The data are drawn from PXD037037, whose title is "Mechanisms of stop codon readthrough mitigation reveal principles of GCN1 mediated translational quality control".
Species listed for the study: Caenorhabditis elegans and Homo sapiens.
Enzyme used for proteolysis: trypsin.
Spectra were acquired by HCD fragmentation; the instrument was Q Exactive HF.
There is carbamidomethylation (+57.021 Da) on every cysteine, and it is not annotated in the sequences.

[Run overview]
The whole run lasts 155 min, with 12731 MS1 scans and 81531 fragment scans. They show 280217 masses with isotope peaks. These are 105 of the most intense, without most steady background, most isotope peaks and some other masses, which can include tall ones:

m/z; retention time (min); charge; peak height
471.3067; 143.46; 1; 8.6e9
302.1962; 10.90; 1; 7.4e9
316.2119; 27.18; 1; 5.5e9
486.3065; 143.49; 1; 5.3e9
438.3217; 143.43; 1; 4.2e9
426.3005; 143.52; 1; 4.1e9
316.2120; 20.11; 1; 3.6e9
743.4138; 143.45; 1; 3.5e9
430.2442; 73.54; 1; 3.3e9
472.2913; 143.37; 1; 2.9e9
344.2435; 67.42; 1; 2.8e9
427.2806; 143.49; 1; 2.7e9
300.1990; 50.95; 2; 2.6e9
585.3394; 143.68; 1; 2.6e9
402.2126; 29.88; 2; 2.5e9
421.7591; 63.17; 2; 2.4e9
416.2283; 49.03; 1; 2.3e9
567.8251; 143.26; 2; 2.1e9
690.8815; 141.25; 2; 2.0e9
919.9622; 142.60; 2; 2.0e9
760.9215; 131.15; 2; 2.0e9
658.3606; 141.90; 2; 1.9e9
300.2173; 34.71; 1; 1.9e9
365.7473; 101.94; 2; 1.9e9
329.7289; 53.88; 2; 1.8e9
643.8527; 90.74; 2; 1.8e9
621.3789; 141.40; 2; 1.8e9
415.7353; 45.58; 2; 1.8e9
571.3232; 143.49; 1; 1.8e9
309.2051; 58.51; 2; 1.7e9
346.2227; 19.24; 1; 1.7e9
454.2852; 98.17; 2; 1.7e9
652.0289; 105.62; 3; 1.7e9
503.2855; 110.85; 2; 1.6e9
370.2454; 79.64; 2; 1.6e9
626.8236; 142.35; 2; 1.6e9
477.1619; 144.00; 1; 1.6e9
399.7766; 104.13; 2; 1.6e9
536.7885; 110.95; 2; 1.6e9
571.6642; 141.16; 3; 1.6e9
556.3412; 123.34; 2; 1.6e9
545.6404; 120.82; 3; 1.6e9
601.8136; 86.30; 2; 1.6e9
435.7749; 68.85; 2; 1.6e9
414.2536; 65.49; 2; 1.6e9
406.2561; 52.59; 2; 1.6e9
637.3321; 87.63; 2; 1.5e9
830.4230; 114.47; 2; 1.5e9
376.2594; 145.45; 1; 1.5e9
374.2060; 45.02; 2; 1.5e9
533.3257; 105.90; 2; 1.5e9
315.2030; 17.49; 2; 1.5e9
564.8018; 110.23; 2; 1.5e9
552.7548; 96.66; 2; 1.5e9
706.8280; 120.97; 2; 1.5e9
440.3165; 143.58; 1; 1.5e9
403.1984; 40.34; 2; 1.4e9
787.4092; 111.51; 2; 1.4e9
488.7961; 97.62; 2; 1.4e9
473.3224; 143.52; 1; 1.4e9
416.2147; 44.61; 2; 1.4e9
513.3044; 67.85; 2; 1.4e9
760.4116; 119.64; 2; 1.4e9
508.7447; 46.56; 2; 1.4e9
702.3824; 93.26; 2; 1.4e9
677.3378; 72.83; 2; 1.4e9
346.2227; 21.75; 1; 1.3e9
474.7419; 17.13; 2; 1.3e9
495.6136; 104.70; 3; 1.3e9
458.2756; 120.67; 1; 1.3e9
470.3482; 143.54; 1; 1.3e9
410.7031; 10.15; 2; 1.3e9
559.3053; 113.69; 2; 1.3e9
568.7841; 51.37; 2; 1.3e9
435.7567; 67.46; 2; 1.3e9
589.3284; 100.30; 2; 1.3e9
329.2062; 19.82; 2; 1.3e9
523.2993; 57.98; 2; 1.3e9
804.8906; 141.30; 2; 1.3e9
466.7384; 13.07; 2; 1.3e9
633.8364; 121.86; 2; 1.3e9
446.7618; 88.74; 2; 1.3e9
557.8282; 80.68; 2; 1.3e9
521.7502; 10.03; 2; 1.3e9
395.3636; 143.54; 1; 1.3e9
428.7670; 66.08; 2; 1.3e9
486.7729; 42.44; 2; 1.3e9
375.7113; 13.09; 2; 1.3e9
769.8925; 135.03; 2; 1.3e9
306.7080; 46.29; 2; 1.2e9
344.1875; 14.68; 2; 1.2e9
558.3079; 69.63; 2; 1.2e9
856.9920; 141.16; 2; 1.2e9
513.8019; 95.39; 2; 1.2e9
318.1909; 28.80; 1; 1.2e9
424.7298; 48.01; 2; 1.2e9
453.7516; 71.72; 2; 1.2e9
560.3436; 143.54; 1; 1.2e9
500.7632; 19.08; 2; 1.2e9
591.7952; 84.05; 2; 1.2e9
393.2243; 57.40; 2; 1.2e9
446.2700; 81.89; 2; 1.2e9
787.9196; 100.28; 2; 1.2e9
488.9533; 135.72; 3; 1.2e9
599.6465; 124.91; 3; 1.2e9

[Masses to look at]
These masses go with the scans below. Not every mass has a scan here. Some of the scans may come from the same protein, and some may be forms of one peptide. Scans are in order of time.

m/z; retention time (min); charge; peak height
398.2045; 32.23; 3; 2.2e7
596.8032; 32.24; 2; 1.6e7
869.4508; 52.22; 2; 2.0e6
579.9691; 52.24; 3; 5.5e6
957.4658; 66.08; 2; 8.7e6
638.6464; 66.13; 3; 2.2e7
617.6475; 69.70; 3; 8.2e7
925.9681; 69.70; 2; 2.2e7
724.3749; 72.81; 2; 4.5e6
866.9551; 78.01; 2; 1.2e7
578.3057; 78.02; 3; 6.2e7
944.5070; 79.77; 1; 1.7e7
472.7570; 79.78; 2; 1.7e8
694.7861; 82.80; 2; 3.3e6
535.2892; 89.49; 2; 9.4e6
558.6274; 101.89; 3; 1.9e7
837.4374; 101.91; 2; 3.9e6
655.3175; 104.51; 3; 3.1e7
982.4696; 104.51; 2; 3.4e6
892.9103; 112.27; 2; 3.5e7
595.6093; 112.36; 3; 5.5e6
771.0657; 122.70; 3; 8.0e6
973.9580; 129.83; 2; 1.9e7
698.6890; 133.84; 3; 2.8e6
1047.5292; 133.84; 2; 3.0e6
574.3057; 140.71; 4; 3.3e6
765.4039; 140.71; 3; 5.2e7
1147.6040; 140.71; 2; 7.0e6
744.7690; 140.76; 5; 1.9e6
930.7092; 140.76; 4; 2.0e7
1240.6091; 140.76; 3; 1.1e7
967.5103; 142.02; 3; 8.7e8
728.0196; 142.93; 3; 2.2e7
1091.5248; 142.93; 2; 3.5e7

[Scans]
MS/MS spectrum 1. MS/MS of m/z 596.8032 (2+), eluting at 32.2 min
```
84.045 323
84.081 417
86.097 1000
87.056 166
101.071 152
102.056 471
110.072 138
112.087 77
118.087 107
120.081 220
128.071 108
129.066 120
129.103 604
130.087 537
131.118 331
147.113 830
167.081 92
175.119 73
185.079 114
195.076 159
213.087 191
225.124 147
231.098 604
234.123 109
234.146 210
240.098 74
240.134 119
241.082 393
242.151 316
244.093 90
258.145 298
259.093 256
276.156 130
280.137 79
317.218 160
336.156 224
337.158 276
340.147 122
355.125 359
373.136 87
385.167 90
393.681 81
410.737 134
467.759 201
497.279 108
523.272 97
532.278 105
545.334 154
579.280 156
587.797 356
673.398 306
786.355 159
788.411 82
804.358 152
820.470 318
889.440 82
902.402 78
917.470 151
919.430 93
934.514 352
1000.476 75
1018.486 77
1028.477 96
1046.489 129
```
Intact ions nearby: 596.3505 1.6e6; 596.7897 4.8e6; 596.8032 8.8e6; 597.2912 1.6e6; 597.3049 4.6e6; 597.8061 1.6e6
Fragment assignments:
mz,ion
147.113,y1 +K
276.156,y2 +E
545.334,y4 +RI
673.398,y5 +Q
820.470,y6 +F
410.737,y6^2
934.514,y7 +N
467.759,y7^2
532.278,y8^2 +E
259.093,b2 +EE
373.136,b3 +N
804.358,b6 +FQR
1046.489,b8 +IE
129.103,y1-18
130.087,y1-17
258.145,y2-18
523.272,y8-18^2
241.082,b2-18
355.125,b3-18
786.355,b6-18
393.681,b6-18^2
1028.477,b8-18
102.056,a1
231.098,a2
587.797,precursor-18^2
244.093,internal EN
84.045,E-18 immonium
84.081,K-17 immonium
86.097,L/I immonium
87.056,N immonium
101.071,Q immonium
112.087,R-17 immonium
120.081,F immonium
Candidates, best first:
1. EENFQRIEK, 0.99
Source protein: Vitellogenin-6 (vit-6, P18948)

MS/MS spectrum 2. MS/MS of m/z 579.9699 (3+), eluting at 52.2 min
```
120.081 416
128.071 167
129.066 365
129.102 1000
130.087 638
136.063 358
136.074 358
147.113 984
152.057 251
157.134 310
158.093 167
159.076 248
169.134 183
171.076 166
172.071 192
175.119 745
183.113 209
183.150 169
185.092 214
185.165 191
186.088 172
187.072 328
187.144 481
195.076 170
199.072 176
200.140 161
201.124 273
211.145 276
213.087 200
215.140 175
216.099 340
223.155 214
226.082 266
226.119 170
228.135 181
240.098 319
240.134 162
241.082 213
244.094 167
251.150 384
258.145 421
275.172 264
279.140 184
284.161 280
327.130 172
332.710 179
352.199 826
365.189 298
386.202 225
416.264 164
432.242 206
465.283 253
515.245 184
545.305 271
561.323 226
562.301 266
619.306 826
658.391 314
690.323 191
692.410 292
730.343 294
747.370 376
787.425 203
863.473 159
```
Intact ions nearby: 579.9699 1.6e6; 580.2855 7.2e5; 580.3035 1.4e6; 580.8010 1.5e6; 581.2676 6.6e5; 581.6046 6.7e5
Fragment assignments:
mz,ion
147.113,y1 +K
275.172,y2 +Q
619.306,y5 +SQE
747.370,y6 +Q
215.140,b2 +TI
352.199,b3 +H
465.283,b4 +I
692.410,b6 +NI
863.473,b8 +NG
432.242,b8^2
129.102,y1-18
130.087,y1-17
258.145,y2-17
386.202,y3-18
515.245,y4-17
730.343,y6-17
562.301,b5-17
187.144,a2
Candidates, best first:
1. TIHININGQQSQEQK, 0.99
Source protein: Vitellogenin-6 (vit-6, P18948)

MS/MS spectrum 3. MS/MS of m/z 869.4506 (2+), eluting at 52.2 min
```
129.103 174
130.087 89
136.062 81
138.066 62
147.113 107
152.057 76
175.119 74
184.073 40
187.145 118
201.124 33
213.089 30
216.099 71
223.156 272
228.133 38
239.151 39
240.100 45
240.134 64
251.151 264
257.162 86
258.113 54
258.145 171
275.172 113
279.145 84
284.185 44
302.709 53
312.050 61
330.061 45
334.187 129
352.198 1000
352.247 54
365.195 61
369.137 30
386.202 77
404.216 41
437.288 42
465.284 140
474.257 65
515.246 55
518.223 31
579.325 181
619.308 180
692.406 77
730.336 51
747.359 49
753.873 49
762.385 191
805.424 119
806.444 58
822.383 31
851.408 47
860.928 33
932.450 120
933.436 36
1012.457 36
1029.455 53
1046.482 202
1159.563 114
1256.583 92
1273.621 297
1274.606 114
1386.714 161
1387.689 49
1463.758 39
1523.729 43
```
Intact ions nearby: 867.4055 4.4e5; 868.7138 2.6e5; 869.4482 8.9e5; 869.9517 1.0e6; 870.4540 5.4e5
The same neutral mass as scan 2, at another charge and at about the same time. Shared peaks include that scan's b3, b4, b6, y1, y2, y5 and y6.
Fragment assignments:
mz,ion
147.113,y1 +K
275.172,y2 +Q
404.216,y3 +E
619.308,y5 +SQ
747.359,y6 +Q
932.450,y8 +GQ
1046.482,y9 +N
1159.563,y10 +I
1273.621,y11 +N
1386.714,y12 +I
1523.729,y13 +H
762.385,y13^2
352.198,b3 +TIH
465.284,b4 +I
579.325,b5 +N
692.406,b6 +I
806.444,b7 +N
129.103,y1-18
130.087,y1-17
257.162,y2-18
258.145,y2-17
386.202,y3-18
515.246,y4-17
730.336,y6-17
1029.455,y9-17
1256.583,y11-17
753.873,y13-17^2
334.187,b3-18
187.145,a2
437.288,a4
860.928,precursor-17^2
216.099,internal QS
223.156,internal IH-28
228.133,internal IN
251.151,internal IH
365.195,internal HIN
Candidates, best first:
1. TIHININGQQSQEQK, 0.99
Source protein: Vitellogenin-6 (vit-6, P18948)

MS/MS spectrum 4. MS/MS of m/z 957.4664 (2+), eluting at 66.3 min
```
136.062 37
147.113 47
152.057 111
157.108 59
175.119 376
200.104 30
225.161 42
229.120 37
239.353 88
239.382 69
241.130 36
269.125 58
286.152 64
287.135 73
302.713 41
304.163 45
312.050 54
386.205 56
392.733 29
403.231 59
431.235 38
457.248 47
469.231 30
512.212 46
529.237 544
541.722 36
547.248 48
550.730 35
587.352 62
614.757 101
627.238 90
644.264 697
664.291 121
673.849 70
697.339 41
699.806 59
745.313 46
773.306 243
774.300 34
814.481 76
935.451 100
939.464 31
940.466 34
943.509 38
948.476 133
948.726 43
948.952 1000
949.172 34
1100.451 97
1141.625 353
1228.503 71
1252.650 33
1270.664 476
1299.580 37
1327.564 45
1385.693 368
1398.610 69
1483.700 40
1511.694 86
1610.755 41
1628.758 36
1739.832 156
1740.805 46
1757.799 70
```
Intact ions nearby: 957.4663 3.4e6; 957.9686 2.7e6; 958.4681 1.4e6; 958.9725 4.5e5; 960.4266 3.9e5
Fragment assignments:
mz,ion
175.119,y1 +R
304.163,y2 +E
403.231,y3 +V
587.352,y5 +AI
814.481,y7 +QV
943.509,y8 +E
1141.625,y10 +PT
1270.664,y11 +E
1385.693,y12 +D
1628.758,y14 +QD
1757.799,y15 +E
286.152,b2 +RE
529.237,b4 +QD
644.264,b5 +D
773.306,b6 +E
1100.451,b9 +PTE
550.730,b9^2
1228.503,b10 +Q
614.757,b10^2
1327.564,b11 +V
664.291,b11^2
1398.610,b12 +A
699.806,b12^2
1511.694,b13 +I
1610.755,b14 +V
1739.832,b15 +E
157.108,y1-18
287.135,y2-17
386.205,y3-17
1252.650,y11-18
1483.700,y13-17
1740.805,y15-17
269.125,b2-17
512.212,b4-17
627.238,b5-17
541.722,b9-18^2
745.313,a6
1299.580,a11
948.952,precursor-17^2
229.120,internal VE
Candidates, best first:
1. REQDDEPTEQVAIVER, 0.99
Source protein: Vitellogenin-6 (vit-6, P18948)

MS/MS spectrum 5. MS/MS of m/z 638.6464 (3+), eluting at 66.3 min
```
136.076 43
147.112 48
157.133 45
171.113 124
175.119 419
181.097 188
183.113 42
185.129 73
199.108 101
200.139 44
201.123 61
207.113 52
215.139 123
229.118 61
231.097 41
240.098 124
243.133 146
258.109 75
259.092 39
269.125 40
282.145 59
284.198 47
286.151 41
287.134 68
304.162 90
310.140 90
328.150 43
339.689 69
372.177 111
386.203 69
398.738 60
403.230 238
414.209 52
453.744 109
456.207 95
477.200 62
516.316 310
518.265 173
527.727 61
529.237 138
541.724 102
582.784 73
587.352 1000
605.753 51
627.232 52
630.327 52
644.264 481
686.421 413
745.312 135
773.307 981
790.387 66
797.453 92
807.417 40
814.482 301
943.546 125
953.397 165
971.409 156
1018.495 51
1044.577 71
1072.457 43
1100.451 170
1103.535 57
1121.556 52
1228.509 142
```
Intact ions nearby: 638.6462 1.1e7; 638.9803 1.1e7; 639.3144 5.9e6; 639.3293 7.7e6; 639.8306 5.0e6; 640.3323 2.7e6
The same neutral mass as scan 4, in a different charge state and at about the same time. Recurring here: scan 4's b6, b9, b10, y1, y2, y3, y5 and y7.
Fragment assignments:
mz,ion
175.119,y1 +R
304.162,y2 +E
403.230,y3 +V
516.316,y4 +I
587.352,y5 +A
686.421,y6 +V
814.482,y7 +Q
1044.577,y9 +TE
286.151,b2 +RE
414.209,b3 +Q
529.237,b4 +D
644.264,b5 +D
773.307,b6 +E
971.409,b8 +PT
1100.451,b9 +E
1228.509,b10 +Q
287.134,y2-17
386.203,y3-17
797.453,y7-17
398.738,y7-18^2
269.125,b2-17
627.232,b5-17
953.397,b8-18
477.200,b8-18^2
541.724,b9-18^2
605.753,b10-18^2
745.312,a6
1072.457,a9
157.133,internal AI-28
171.113,internal VA
181.097,internal PT-18
185.129,internal AI
199.108,internal PT
201.123,internal VE-28
229.118,internal VE
231.097,internal TE
240.098,internal EQ-18
258.109,internal EQ
284.198,internal VAI
310.140,internal EPT-18
328.150,internal EPT
456.207,internal PTEQ
Candidates, best first:
1. REQDDEPTEQVAIVER, 0.99
Source protein: Vitellogenin-6 (vit-6, P18948)

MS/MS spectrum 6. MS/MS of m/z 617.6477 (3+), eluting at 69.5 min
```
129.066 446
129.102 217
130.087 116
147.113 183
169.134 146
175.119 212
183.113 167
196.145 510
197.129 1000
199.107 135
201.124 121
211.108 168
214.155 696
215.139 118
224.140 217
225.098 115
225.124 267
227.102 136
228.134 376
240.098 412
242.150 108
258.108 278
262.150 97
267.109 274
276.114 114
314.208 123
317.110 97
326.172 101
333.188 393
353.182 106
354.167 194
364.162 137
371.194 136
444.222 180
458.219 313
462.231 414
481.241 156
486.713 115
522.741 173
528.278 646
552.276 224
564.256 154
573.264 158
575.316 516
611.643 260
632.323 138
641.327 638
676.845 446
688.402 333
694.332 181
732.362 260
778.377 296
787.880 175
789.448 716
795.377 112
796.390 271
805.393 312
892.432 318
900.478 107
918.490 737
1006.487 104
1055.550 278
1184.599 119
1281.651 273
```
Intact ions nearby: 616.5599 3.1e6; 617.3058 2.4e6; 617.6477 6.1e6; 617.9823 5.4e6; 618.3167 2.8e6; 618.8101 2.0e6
Fragment assignments:
mz,ion
175.119,y1 +R
262.150,y2 +S
333.188,y3 +A
462.231,y4 +E
575.316,y5 +L
688.402,y6 +L
789.448,y7 +T
918.490,y8 +E
1055.550,y9 +H
528.278,y9^2
1184.599,y10 +E
1281.651,y11 +P
641.327,y11^2
676.845,y12^2 +A
805.393,y14^2 +EQ
242.150,b2 +QI
371.194,b3 +E
796.390,b7
444.222,y4-18
900.478,y8-18
632.323,y11-18^2
732.362,y13-17^2
224.140,b2-18
225.124,b2-17
353.182,b3-18
354.167,b3-17
481.241,b4-18
552.276,b5-18
778.377,b7-18
458.219,b8-18^2
522.741,b9-18^2
573.264,b10-18^2
214.155,a2
611.643,precursor-18^3
197.129,internal TL-18
199.107,internal PE-28
215.139,internal TL
227.102,internal PE
240.098,internal EQ-18
258.108,internal EQ
267.109,internal EH
364.162,internal PEH
Candidates, best first:
1. QIEQAPEHETLLEASR, 0.99
Source protein: Vitellogenin-6 (vit-6, P18948)

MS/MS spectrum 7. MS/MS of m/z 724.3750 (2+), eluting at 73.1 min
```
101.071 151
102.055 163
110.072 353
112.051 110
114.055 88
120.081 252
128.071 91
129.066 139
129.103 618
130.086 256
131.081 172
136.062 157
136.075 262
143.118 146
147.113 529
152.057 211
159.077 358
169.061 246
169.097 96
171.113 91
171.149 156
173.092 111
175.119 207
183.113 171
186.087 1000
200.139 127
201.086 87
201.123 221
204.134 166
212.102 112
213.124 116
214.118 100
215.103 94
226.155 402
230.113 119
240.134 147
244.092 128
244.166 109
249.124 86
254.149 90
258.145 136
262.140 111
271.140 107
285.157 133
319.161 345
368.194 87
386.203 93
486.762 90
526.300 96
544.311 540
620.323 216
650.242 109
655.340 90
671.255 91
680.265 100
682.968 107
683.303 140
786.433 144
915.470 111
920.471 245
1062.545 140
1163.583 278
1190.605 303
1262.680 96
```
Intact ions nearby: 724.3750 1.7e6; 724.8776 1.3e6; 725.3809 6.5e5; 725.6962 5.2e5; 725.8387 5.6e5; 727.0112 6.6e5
Fragment assignments:
mz,ion
147.113,y1 +K
204.134,y2 +G
319.161,y3 +N[Deamidated]
544.311,y5 +PK
786.433,y7 +LE
915.470,y8 +E
1062.545,y9 +F
1163.583,y10 +T
1262.680,y11 +V
186.087,b2 +GQ
285.157,b3 +V
386.203,b4 +T
129.103,y1-18
130.086,y1-17
655.340,y6-18
169.061,b2-17
368.194,b4-18
101.071,Q immonium
102.055,E immonium
120.081,F immonium
Candidates, best first:
1. GQVTFELEPKN[Deamidated]GK, 0.99
Source protein: Vitellogenin-6 (vit-6, P18948)

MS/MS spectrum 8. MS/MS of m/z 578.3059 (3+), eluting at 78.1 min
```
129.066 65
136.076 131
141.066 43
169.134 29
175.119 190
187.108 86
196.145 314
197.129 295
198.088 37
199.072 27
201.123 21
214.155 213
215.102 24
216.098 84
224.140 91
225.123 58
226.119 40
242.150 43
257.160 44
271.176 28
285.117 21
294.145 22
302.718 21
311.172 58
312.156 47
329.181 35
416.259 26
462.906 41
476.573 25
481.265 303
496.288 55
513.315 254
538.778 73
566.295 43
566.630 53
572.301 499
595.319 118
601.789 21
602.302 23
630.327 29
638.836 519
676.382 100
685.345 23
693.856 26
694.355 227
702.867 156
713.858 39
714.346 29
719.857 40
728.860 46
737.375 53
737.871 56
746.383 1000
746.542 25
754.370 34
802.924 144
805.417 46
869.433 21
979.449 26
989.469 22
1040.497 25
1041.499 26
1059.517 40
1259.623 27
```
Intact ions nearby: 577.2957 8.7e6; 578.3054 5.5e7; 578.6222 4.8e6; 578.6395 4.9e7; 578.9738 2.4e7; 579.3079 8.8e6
Fragment assignments:
mz,ion
175.119,y1 +R
416.259,y3 +QI
513.315,y4 +P
257.160,y4^2
676.382,y5 +Y
805.417,y6 +E
481.265,y7^2 +R
538.778,y8^2 +D
595.319,y9^2 +L
638.836,y10^2 +S
702.867,y11^2 +Q
746.383,y12^2 +S
802.924,y13^2 +L
242.150,b2 +QL
329.181,b3 +S
271.176,y2-17
496.288,y4-17
1059.517,y8-17
630.327,y10-17^2
693.856,y11-18^2
694.355,y11-17^2
737.375,y12-18^2
737.871,y12-17^2
224.140,b2-18
225.123,b2-17
311.172,b3-18
312.156,b3-17
754.370,b7-18
1040.497,b9-17
601.789,b10-18^2
714.346,b12-18^2
214.155,a2
572.301,precursor-18^3
198.088,internal SQ-18
201.123,internal LS
216.098,internal SQ
226.119,internal PQ
136.076,Y immonium
1041.499,b9-17 isotope
Candidates, best first:
1. QLSQSLDREYPQIR, 0.99
Source protein: Vitellogenin-6 (vit-6, P18948)

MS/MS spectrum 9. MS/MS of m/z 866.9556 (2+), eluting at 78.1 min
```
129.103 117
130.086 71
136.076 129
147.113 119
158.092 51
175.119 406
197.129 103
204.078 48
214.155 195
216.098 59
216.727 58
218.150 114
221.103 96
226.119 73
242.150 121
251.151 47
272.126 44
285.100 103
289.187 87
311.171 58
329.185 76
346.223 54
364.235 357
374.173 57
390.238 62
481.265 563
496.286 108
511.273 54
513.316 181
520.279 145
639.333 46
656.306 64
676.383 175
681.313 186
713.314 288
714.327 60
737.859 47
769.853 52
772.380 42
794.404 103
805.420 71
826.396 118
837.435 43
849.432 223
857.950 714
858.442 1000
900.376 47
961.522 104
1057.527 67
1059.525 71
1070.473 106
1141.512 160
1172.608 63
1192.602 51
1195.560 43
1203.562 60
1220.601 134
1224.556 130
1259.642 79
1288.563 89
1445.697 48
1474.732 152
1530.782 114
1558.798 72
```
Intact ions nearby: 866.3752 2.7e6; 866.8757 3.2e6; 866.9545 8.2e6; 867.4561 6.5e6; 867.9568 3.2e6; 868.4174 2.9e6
The same neutral mass as scan 8, at another charge and at about the same time. Recurring here: scan 8's b2, b3, y1, y4, y5, y6 and y7^2.
Fragment assignments:
mz,ion
175.119,y1 +R
513.316,y4 +PQI
676.383,y5 +Y
805.420,y6 +E
961.522,y7 +R
481.265,y7^2
242.150,b2 +QL
329.185,b3 +S
772.380,b7
1057.527,b9 +RE
1220.601,b10 +Y
1445.697,b12 +PQ
1558.798,b13 +I
158.092,y1-17
496.286,y4-17
1059.525,y8-17
1172.608,y9-17
1259.642,y10-17
1474.732,y12-17
794.404,y13-17^2
311.171,b3-18
1203.562,b10-17
214.155,a2
1192.602,a10
1530.782,a13
857.950,precursor-18^2
858.442,precursor-17^2
216.098,internal SQ
226.119,internal PQ
136.076,Y immonium
Candidates, best first:
1. QLSQSLDREYPQIR, 0.99
Source protein: Vitellogenin-6 (vit-6, P18948)

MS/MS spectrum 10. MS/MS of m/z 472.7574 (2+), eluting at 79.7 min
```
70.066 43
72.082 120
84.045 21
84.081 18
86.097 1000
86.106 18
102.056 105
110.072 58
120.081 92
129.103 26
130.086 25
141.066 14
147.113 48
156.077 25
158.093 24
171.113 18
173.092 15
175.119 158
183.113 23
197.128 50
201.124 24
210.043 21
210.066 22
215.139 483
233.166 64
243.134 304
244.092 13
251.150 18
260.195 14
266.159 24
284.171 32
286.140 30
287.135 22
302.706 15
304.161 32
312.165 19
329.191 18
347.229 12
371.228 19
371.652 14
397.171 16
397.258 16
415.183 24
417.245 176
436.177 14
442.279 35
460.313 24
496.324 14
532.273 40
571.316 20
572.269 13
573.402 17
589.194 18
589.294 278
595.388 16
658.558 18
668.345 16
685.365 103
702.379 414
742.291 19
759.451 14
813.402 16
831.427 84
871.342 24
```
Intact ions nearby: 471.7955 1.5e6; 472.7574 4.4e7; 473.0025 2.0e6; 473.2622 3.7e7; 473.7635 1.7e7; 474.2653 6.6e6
Fragment assignments:
mz,ion
175.119,y1 +R
304.161,y2 +E
417.245,y3 +I
532.273,y4 +D
589.294,y5 +G
702.379,y6 +I
831.427,y7 +E
243.134,b2 +LE
158.093,y1-17
287.135,y2-17
572.269,y5-17
813.402,y7-18
215.139,a2
171.113,internal IG
286.140,internal IGD
415.183,internal EIGD
84.045,E-18 immonium
86.097,L/I immonium
102.056,E immonium
Candidates, best first:
1. LEIGDIER, 0.99
Source protein: Vitellogenin-6 (vit-6, P18948)

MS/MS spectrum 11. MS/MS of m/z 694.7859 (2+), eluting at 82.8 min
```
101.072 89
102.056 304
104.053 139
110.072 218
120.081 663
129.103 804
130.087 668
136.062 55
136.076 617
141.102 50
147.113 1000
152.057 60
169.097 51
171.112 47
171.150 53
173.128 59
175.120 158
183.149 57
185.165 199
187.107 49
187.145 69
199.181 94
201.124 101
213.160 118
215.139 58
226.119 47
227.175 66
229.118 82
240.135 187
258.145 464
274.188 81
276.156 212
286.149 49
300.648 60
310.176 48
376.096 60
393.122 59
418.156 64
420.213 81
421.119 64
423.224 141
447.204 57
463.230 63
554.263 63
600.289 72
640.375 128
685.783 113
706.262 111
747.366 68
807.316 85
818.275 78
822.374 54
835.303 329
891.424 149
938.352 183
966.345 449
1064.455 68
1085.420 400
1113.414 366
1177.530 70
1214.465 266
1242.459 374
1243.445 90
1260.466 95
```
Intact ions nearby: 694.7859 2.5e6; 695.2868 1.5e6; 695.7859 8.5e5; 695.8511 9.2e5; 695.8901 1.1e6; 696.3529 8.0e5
Fragment assignments:
mz,ion
147.113,y1 +K
276.156,y2 +E
423.224,y3 +F
554.263,y4 +M
420.213,y6^2 +RE
421.119,b3 +CN[Ammonia-loss]Y
706.262,b5 +ER
835.303,b6 +E
418.156,b6^2
966.345,b7 +M
1113.414,b8 +F
1242.459,b9 +E
129.103,y1-18
130.087,y1-17
258.145,y2-18
818.275,b6-17
393.122,a3
938.352,a7
1085.420,a8
1214.465,a9
685.783,precursor-18^2
286.149,internal ER
102.056,E immonium
104.053,M immonium
120.081,F immonium
136.076,Y immonium
Candidates, best first:
1. CN[Ammonia-loss]YEREMFEK, 0.70
2. none of these, 0.30
Source protein: Vitellogenin-6 (vit-6, P18948), if the peptide is right

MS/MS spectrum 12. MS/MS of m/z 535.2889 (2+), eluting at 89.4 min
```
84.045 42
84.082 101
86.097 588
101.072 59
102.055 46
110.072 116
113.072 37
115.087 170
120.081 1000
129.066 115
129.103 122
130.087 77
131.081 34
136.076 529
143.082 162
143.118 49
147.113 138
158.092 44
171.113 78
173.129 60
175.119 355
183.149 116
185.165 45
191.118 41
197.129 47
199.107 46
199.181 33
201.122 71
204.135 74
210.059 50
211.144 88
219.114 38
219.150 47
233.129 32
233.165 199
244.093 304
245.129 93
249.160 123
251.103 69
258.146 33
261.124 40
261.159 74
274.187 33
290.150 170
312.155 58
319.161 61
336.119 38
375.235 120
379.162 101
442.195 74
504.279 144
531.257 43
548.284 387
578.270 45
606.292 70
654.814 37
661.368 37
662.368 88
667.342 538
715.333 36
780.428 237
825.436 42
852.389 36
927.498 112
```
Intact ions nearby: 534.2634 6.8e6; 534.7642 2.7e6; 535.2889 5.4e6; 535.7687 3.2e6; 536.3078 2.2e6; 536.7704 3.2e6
Fragment assignments:
mz,ion
175.119,y1 +R
274.187,y2 +V
375.235,y3 +T
504.279,y4 +E
667.342,y5 +Y
780.428,y6 +L
927.498,y7 +F
143.082,b2 +AA
290.150,b3 +F
158.092,y1-17
548.284,b5-18
115.087,a2
173.129,internal TV-28
191.118,internal AF-28
201.122,internal TV
219.114,internal AF
233.165,internal FL-28
261.159,internal FL
84.045,E-18 immonium
86.097,L/I immonium
102.055,E immonium
120.081,F immonium
136.076,Y immonium
Candidates, best first:
1. AAFLYETVR, 0.99
Source protein: Vitellogenin-6 (vit-6, P18948)

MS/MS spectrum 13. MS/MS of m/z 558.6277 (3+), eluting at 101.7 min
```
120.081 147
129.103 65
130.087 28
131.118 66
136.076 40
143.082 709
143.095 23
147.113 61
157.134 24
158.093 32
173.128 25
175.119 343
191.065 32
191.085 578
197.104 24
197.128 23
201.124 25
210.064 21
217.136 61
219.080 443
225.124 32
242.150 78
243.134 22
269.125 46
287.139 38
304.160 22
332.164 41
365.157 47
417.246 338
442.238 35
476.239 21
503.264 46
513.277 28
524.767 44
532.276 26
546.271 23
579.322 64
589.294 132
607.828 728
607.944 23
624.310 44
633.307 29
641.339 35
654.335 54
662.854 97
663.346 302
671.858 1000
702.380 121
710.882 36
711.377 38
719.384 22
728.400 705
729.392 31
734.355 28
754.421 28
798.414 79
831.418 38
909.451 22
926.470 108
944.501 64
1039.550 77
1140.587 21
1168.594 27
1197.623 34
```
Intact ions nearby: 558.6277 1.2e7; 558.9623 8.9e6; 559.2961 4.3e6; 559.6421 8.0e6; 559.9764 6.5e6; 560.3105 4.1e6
Relative to scan 10, the neutral mass is about 729.36 Da heavier. The peaks in common include scan 10's y1, y2, y3, y4, y5, y6 and y7.
Fragment assignments:
mz,ion
175.119,y1 +R
304.160,y2 +E
417.246,y3 +I
532.276,y4 +D
589.294,y5 +G
702.380,y6 +I
831.418,y7 +E
944.501,y8 +L
579.322,y10^2 +GR
607.828,y11^2 +G
671.858,y12^2 +Q
728.400,y13^2 +I
219.080,b2 +SM
332.164,b3 +I
158.093,y1-17
287.139,y2-17
1197.623,y11-17
662.854,y12-18^2
663.346,y12-17^2
191.085,a2
225.124,internal LE-18
242.150,internal IQ
243.134,internal LE
Candidates, best first:
1. SMIQGGRLEIGDIER, 0.99
Source protein: Vitellogenin-6 (vit-6, P18948)

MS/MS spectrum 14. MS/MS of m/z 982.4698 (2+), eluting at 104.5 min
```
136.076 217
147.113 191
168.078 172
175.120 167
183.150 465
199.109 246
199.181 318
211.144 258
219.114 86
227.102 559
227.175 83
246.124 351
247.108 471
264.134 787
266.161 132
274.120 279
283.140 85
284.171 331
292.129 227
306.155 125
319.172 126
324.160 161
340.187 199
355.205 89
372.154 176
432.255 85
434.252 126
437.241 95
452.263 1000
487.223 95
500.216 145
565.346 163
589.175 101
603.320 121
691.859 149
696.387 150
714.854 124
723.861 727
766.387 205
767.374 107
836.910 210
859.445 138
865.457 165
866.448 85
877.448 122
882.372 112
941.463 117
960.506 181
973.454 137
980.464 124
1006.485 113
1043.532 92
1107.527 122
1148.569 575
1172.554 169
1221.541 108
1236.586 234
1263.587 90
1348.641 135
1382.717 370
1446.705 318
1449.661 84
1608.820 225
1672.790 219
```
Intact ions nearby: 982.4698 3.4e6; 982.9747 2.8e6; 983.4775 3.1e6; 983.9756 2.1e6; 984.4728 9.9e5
Fragment assignments:
mz,ion
147.113,y1 +K
284.171,y2 +H
355.205,y3 +A
452.263,y4 +P
565.346,y5 +L
696.387,y6 +M
859.445,y7 +Y
960.506,y8 +T
1107.527,y9 +M[Oxidation]
1236.586,y10 +E
1446.705,y12 +PI
723.861,y12^2
1672.790,y14 +PE
836.910,y14^2
292.129,b2 +QY
266.161,y2-18
434.252,y4-18
1043.532,y9-64
1382.717,y12-64
691.859,y12-64^2
714.854,y12-18^2
1608.820,y14-64
274.120,b2-18
372.154,b3-17
500.216,b4-18
264.134,a2
973.454,precursor-18^2
183.150,internal PI-28
199.109,internal PE-28
211.144,internal PI
227.102,internal PE
306.155,internal PAH
340.187,internal EPI
437.241,internal PEPI
487.223,internal YPEP
136.076,Y immonium
Candidates, best first:
1. QYPEPIEM[Oxidation]TYMLPAHK, 0.99
Source protein: Vitellogenin-6 (vit-6, P18948)

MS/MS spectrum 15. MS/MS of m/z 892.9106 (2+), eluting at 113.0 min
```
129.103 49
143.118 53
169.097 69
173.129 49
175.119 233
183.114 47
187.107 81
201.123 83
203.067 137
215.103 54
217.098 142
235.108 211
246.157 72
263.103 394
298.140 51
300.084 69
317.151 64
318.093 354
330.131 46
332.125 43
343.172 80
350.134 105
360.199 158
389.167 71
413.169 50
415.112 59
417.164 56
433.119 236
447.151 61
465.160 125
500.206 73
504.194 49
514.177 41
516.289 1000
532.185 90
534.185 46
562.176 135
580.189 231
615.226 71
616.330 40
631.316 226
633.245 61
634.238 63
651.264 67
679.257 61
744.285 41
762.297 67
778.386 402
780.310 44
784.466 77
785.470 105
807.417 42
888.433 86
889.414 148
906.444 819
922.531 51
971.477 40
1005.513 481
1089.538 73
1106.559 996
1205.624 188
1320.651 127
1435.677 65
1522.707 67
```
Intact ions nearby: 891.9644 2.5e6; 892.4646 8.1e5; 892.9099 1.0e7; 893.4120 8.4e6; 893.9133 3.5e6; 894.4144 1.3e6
Fragment assignments:
mz,ion
175.119,y1 +R
246.157,y2 +A
360.199,y3 +N
516.289,y5 +GV
631.316,y6 +D
778.386,y7 +F
906.444,y8 +Q
1005.513,y9 +V
1106.559,y10 +T
1205.624,y11 +V
1320.651,y12 +D
1435.677,y13 +D
1522.707,y14 +S
263.103,b2 +FD
350.134,b3 +S
465.160,b4 +D
580.189,b5 +D
679.257,b6 +V
780.310,b7 +T
343.172,y3-17
888.433,y8-18
889.414,y8-17
1089.538,y10-17
332.125,b3-18
447.151,b4-18
562.176,b5-18
762.297,b7-18
235.108,a2
651.264,a6
173.129,internal VT-28
183.114,internal VT-18
187.107,internal DV-28
201.123,internal VT
203.067,internal DS
215.103,internal DV
300.084,internal DSD-18
318.093,internal DSD
330.131,internal DDV
417.164,internal SDDV
433.119,internal DSDD
Candidates, best first:
1. FDSDDVTVQFDGVNAR, 0.99
Source protein: Vitellogenin-6 (vit-6, P18948)

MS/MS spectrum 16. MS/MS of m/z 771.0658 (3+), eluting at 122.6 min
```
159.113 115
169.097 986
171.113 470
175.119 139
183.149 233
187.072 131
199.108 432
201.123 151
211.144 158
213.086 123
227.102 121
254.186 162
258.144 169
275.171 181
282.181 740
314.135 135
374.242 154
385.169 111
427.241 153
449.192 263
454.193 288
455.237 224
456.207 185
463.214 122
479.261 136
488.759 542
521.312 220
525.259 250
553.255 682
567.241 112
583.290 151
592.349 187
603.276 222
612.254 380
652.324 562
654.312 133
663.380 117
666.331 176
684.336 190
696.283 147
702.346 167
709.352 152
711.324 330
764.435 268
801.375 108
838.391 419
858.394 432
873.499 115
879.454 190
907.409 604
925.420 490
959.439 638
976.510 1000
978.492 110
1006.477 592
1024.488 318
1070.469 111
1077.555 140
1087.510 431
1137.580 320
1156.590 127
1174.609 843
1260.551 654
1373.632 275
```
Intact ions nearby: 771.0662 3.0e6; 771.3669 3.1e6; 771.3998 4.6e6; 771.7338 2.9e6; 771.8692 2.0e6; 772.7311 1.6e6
Fragment assignments:
mz,ion
275.171,y2 +QK
374.242,y3 +V
521.312,y4 +F
592.349,y5 +A
663.380,y6 +A
764.435,y7 +T
879.454,y8 +D
976.510,y9 +P
488.759,y9^2
1077.555,y10 +T
1174.609,y11 +P
454.193,b4
553.255,b5 +V
652.324,b6 +V
709.352,b7 +G
838.391,b8 +E
925.420,b9 +S
463.214,b9^2
1024.488,b10 +V
1137.580,b11 +L
258.144,y2-17
1156.590,y11-18
907.409,b9-18
1006.477,b10-18
525.259,a5
171.113,internal PT-28
183.149,internal LP-28
187.072,internal GE
199.108,internal PT
211.144,internal LP
213.086,internal PD
314.135,internal TPD
385.169,internal PDTA
456.207,internal PDTAA
603.276,internal PDTAAF
Candidates, best first:
1. GVCHVVGESVLPTPDTAAFVQK, 0.99
Source protein: ER membrane protein complex subunit 10 (CELE_Y43F8C.7, Q9XWP1)

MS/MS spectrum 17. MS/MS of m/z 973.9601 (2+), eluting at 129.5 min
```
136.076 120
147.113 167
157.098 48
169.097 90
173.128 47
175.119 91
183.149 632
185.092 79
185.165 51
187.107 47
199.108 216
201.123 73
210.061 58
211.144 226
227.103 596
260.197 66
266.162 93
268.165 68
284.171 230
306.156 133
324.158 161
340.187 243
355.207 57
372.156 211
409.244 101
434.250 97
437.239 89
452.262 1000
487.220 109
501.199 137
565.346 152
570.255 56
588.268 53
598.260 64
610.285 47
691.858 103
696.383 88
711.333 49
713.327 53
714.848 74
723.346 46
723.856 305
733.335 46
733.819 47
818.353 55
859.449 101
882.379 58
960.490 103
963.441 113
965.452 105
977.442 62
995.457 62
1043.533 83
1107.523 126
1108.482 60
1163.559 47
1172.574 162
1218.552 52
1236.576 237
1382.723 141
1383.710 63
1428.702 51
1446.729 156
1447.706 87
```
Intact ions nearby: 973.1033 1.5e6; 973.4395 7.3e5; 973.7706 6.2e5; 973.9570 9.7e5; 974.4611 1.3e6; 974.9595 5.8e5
Relative to scan 14, this peptide measures about 17.02 Da lighter. Recurring here: scan 14's y5, y6, y7, y8, y9, y10, y12 and y12^2.
Fragment assignments:
mz,ion
147.113,y1 +K
284.171,y2 +H
355.207,y3 +A
452.262,y4 +P
565.346,y5 +L
696.383,y6 +M
859.449,y7 +Y
960.490,y8 +T
1107.523,y9 +M[Oxidation]
1236.576,y10 +E
1446.729,y12 +PI
723.856,y12^2
372.156,b3 +[Gln->pyro-Glu]-QYP
501.199,b4 +E
598.260,b5 +P
711.333,b6 +I
266.162,y2-18
434.250,y4-18
1043.533,y9-64
1172.574,y10-64
1218.552,y10-18
610.285,y10-17^2
1428.702,y12-18
691.858,y12-64^2
714.848,y12-18^2
570.255,a5
965.452,precursor-17^2
169.097,internal PA
183.149,internal PI-28
199.108,internal PE-28
211.144,internal PI
227.103,internal PE
306.156,internal PAH
324.158,internal PEP
340.187,internal EPI
437.239,internal PEPI
487.220,internal YPEP
588.268,internal PIEM[Oxidation]T
136.076,Y immonium
Candidates, best first:
1. [Gln->pyro-Glu]-QYPEPIEM[Oxidation]TYMLPAHK, 0.99
Source protein: Vitellogenin-6 (vit-6, P18948)

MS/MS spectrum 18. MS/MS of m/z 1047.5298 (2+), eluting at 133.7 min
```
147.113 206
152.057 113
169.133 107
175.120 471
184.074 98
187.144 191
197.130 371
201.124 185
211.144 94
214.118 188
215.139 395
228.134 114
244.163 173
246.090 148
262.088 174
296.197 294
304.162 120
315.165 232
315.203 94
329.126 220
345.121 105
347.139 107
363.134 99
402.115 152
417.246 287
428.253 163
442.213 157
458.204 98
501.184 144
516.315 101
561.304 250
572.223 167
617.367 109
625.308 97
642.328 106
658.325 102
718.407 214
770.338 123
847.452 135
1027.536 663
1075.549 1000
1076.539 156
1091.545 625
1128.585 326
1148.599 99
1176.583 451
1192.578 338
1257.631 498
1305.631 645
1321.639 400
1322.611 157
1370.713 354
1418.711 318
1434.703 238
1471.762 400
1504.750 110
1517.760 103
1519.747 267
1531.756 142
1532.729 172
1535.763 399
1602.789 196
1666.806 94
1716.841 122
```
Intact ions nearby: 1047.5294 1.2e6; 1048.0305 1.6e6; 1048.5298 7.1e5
Fragment assignments:
mz,ion
175.120,y1 +R
304.162,y2 +E
417.246,y3 +L
516.315,y4 +V
617.367,y5 +T
718.407,y6 +T
847.452,y7 +E
1091.545,y9 +PM[Oxidation]
1192.578,y10 +T
1321.639,y11 +E
1434.703,y12 +I
1535.763,y13 +T
1666.806,y14 +M
215.139,b2 +LT
428.253,b4 +VN
1128.585,y10-64
1257.631,y11-64
1370.713,y12-64
1471.762,y13-64
1517.760,y13-18
1716.841,y15-64
197.130,b2-18
296.197,b3-18
642.328,b6-18
187.144,a2
315.165,internal TVN
329.126,internal NMT-18
347.139,internal NMT
Candidates, best first:
1. LTVNMTIETPM[Oxidation]ETTVLER, 0.85
2. LTVNM[Oxidation]TIETPMETTVLER, 0.10
The peaks do not settle the modification site.
Source protein: Vitellogenin-6 (vit-6, P18948)

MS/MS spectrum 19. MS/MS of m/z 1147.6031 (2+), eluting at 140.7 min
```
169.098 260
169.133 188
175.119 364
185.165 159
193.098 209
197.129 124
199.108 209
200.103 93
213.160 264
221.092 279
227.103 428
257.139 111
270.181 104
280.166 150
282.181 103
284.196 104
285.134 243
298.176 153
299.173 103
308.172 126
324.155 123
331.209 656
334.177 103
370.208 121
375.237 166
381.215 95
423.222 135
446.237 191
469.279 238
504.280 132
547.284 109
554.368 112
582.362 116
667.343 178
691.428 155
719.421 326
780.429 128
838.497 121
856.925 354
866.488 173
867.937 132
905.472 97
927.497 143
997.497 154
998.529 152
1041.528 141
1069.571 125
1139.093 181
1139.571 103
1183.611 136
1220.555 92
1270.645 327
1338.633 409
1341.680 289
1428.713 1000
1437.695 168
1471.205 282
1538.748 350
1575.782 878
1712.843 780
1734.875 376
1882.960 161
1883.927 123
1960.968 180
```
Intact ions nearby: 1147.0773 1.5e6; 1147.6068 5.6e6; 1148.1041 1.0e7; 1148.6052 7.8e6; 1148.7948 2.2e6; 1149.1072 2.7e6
Against scan 12, this peptide measures about 1224.63 Da heavier. The peaks in common include that scan's y1, y3, y4, y5, y6 and y7.
Fragment assignments:
mz,ion
175.119,y1 +R
375.237,y3 +TV
504.280,y4 +E
667.343,y5 +Y
780.429,y6 +L
927.497,y7 +F
998.529,y8 +A
1069.571,y9 +A
1183.611,y10 +N
1270.645,y11 +S
1341.680,y12 +A
1428.713,y13 +S
1575.782,y14 +F
1712.843,y15 +H
856.925,y15^2
1882.960,y17 +GI
1041.528,y19^2 +AQ
213.160,b2 +VL
284.196,b3 +A
469.279,b5 +QG
582.362,b6 +I
719.421,b7 +H
866.488,b8 +F
997.497,y18-17^2
185.165,a2
554.368,a6
691.428,a7
838.497,a8
1139.093,precursor-17^2
200.103,internal AQ
257.139,internal HF-28
285.134,internal HF
299.173,internal QGI
308.172,internal GIH
370.208,internal LAQG
Candidates, best first:
1. VLAQGIHFSASNAAFLYETVR, 0.99
Source protein: Vitellogenin-6 (vit-6, P18948)

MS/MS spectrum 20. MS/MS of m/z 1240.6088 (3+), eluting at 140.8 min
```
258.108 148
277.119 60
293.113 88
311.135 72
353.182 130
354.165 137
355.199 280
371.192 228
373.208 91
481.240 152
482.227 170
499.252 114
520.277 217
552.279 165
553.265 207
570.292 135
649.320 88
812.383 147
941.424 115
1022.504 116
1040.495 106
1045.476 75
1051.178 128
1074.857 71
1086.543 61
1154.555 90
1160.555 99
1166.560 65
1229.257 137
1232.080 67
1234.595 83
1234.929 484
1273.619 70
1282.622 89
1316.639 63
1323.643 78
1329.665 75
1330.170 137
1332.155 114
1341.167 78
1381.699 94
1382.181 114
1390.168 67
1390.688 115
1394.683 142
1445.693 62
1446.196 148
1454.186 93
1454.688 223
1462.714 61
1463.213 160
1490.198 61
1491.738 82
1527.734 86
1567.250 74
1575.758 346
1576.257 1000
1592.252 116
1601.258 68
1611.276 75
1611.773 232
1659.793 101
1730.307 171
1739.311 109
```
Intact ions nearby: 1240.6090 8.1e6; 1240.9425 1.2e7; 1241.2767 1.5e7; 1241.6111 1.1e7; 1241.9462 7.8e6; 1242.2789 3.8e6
Against scan 6, the neutral mass is about 1868.88 Da heavier. Recurring here: scan 6's b3. Shifted by that mass, divided by the ion's charge: that scan's y9^2 to 1462.714 (y24^2 here), y11^2 to 1575.758 (y26^2 here), y12^2 to 1611.276 (y27^2 here).
Fragment assignments:
mz,ion
373.208,y3 +EPK
520.277,y4 +F
649.320,y5 +E
812.383,y6 +Y
941.424,y7 +E
1040.495,y8 +V
1659.793,y13
1022.504,y16^2 +RLD
1329.665,y22^2
1462.714,y24^2 +HE
1575.758,y26^2 +PE
1611.276,y27^2 +A
371.192,b3 +QIE
499.252,b4 +Q
570.292,b5 +A
355.199,y3-18
1567.250,y26-17^2
353.182,b3-18
354.165,b3-17
481.240,b4-18
482.227,b4-17
552.279,b5-18
553.265,b5-17
1282.622,b22-17^2
1332.155,b23-17^2
1446.196,b25-17^2
1527.734,b26-17^2
1592.252,b27-17^2
1730.307,b29-17^2
1234.595,precursor-18^3
1234.929,precursor-17^3
258.108,internal EQ
277.119,internal EF
293.113,internal EY
1330.170,y22^2 isotope
1463.213,y24^2 isotope
1576.257,y26^2 isotope
1611.773,y27^2 isotope
Candidates, best first:
1. QIEQAPEHETLLEASRLDQYQTVVEYEFEPK, 0.90
Source protein: Vitellogenin-6 (vit-6, P18948)

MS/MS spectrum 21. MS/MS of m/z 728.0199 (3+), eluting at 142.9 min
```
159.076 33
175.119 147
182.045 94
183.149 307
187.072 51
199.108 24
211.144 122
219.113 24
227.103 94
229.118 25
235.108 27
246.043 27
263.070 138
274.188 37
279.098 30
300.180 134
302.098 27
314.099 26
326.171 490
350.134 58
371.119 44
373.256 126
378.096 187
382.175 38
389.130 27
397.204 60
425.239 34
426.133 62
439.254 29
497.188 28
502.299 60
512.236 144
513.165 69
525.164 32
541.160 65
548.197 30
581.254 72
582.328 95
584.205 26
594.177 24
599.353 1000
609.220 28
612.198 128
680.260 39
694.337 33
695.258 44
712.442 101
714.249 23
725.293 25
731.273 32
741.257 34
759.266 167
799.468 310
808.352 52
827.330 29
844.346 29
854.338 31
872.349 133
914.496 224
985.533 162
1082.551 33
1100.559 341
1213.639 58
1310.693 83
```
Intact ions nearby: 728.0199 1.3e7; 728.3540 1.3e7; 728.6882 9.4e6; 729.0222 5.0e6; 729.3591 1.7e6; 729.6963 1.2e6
Fragment assignments:
mz,ion
175.119,y1 +R
274.188,y2 +V
373.256,y3 +V
502.299,y4 +E
599.353,y5 +P
300.180,y5^2
712.442,y6 +I
799.468,y7 +S
914.496,y8 +D
985.533,y9 +A
1100.559,y10 +D
1213.639,y11 +I
1310.693,y12 +P
263.070,b2 +DM[Oxidation]
378.096,b3 +D
541.160,b4 +Y
612.198,b5 +A
759.266,b6 +F
872.349,b7 +L
582.328,y5-17
1082.551,y10-18
314.099,b3-64
548.197,b5-64
741.257,b6-18
808.352,b7-64
854.338,b7-18
513.165,a4
584.205,a5
731.273,a6
159.076,internal DA-28
183.149,internal LP-28
187.072,internal DA
199.108,internal PE-28
211.144,internal LP
219.113,internal AF
227.103,internal PE
229.118,internal ID
235.108,internal YA
279.098,internal DY
302.098,internal DAD
326.171,internal PID
350.134,internal DYA
382.175,internal YAF
389.130,internal DADS
425.239,internal PEVV
426.133,internal M[Oxidation]DY
439.254,internal LPID
512.236,internal PIDAD
Candidates, best first:
1. DM[Oxidation]DYAFLPIDADSIPEVVR, 0.99
Source protein: Vitellogenin-6 (vit-6, P18948)

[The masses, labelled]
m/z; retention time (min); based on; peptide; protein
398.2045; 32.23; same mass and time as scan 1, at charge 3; EENFQRIEK; vit-6
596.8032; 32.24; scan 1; EENFQRIEK; vit-6
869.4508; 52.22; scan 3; TIHININGQQSQEQK; vit-6
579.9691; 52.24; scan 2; TIHININGQQSQEQK; vit-6
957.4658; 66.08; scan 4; REQDDEPTEQVAIVER; vit-6
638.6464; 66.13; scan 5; REQDDEPTEQVAIVER; vit-6
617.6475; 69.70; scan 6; QIEQAPEHETLLEASR; vit-6
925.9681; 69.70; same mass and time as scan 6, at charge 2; QIEQAPEHETLLEASR; vit-6
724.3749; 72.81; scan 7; GQVTFELEPKN[Deamidated]GK; vit-6
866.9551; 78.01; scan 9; QLSQSLDREYPQIR; vit-6
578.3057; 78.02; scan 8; QLSQSLDREYPQIR; vit-6
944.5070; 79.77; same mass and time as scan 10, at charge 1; LEIGDIER; vit-6
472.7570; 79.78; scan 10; LEIGDIER; vit-6
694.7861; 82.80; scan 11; CN[Ammonia-loss]YEREMFEK (uncertain); vit-6, if the peptide is right
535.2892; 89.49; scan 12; AAFLYETVR; vit-6
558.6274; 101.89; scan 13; SMIQGGRLEIGDIER; vit-6
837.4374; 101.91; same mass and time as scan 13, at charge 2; SMIQGGRLEIGDIER; vit-6
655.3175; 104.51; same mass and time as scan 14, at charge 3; QYPEPIEM[Oxidation]TYMLPAHK; vit-6
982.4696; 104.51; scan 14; QYPEPIEM[Oxidation]TYMLPAHK; vit-6
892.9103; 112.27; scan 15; FDSDDVTVQFDGVNAR; vit-6
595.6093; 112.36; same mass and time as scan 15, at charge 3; FDSDDVTVQFDGVNAR; vit-6
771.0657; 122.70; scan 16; GVCHVVGESVLPTPDTAAFVQK; ER membrane protein complex subunit 10 (Q9XWP1)
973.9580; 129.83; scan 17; [Gln->pyro-Glu]-QYPEPIEM[Oxidation]TYMLPAHK; vit-6
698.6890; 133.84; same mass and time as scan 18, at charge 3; LTVNMTIETPM[Oxidation]ETTVLER (site uncertain); vit-6
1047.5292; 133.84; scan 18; LTVNMTIETPM[Oxidation]ETTVLER (site uncertain); vit-6
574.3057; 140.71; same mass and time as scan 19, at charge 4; VLAQGIHFSASNAAFLYETVR; vit-6
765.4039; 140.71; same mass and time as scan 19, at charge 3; VLAQGIHFSASNAAFLYETVR; vit-6
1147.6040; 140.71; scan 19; VLAQGIHFSASNAAFLYETVR; vit-6
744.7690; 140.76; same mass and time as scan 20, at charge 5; QIEQAPEHETLLEASRLDQYQTVVEYEFEPK; vit-6
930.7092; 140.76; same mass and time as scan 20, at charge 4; QIEQAPEHETLLEASRLDQYQTVVEYEFEPK; vit-6
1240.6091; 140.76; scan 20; QIEQAPEHETLLEASRLDQYQTVVEYEFEPK; vit-6
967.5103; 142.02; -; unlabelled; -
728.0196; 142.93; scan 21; DM[Oxidation]DYAFLPIDADSIPEVVR; vit-6
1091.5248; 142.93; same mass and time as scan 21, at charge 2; DM[Oxidation]DYAFLPIDADSIPEVVR; vit-6

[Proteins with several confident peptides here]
- Scans 1, 2, 3, 4, 5, 6, 7, 8, 9, 10, 12, 13, 14, 15, 17, 18, 19, 20 and 21: 15 peptides of Vitellogenin-6 (vit-6, P18948). These scans cover residues 807-861, 885-897, 990-1019, 1186-1200, 1205-1235, 1285-1302, 1449-1464, 1524-1532 and 1549-1564 of its 1651 residues. Scan 11 may belong here too.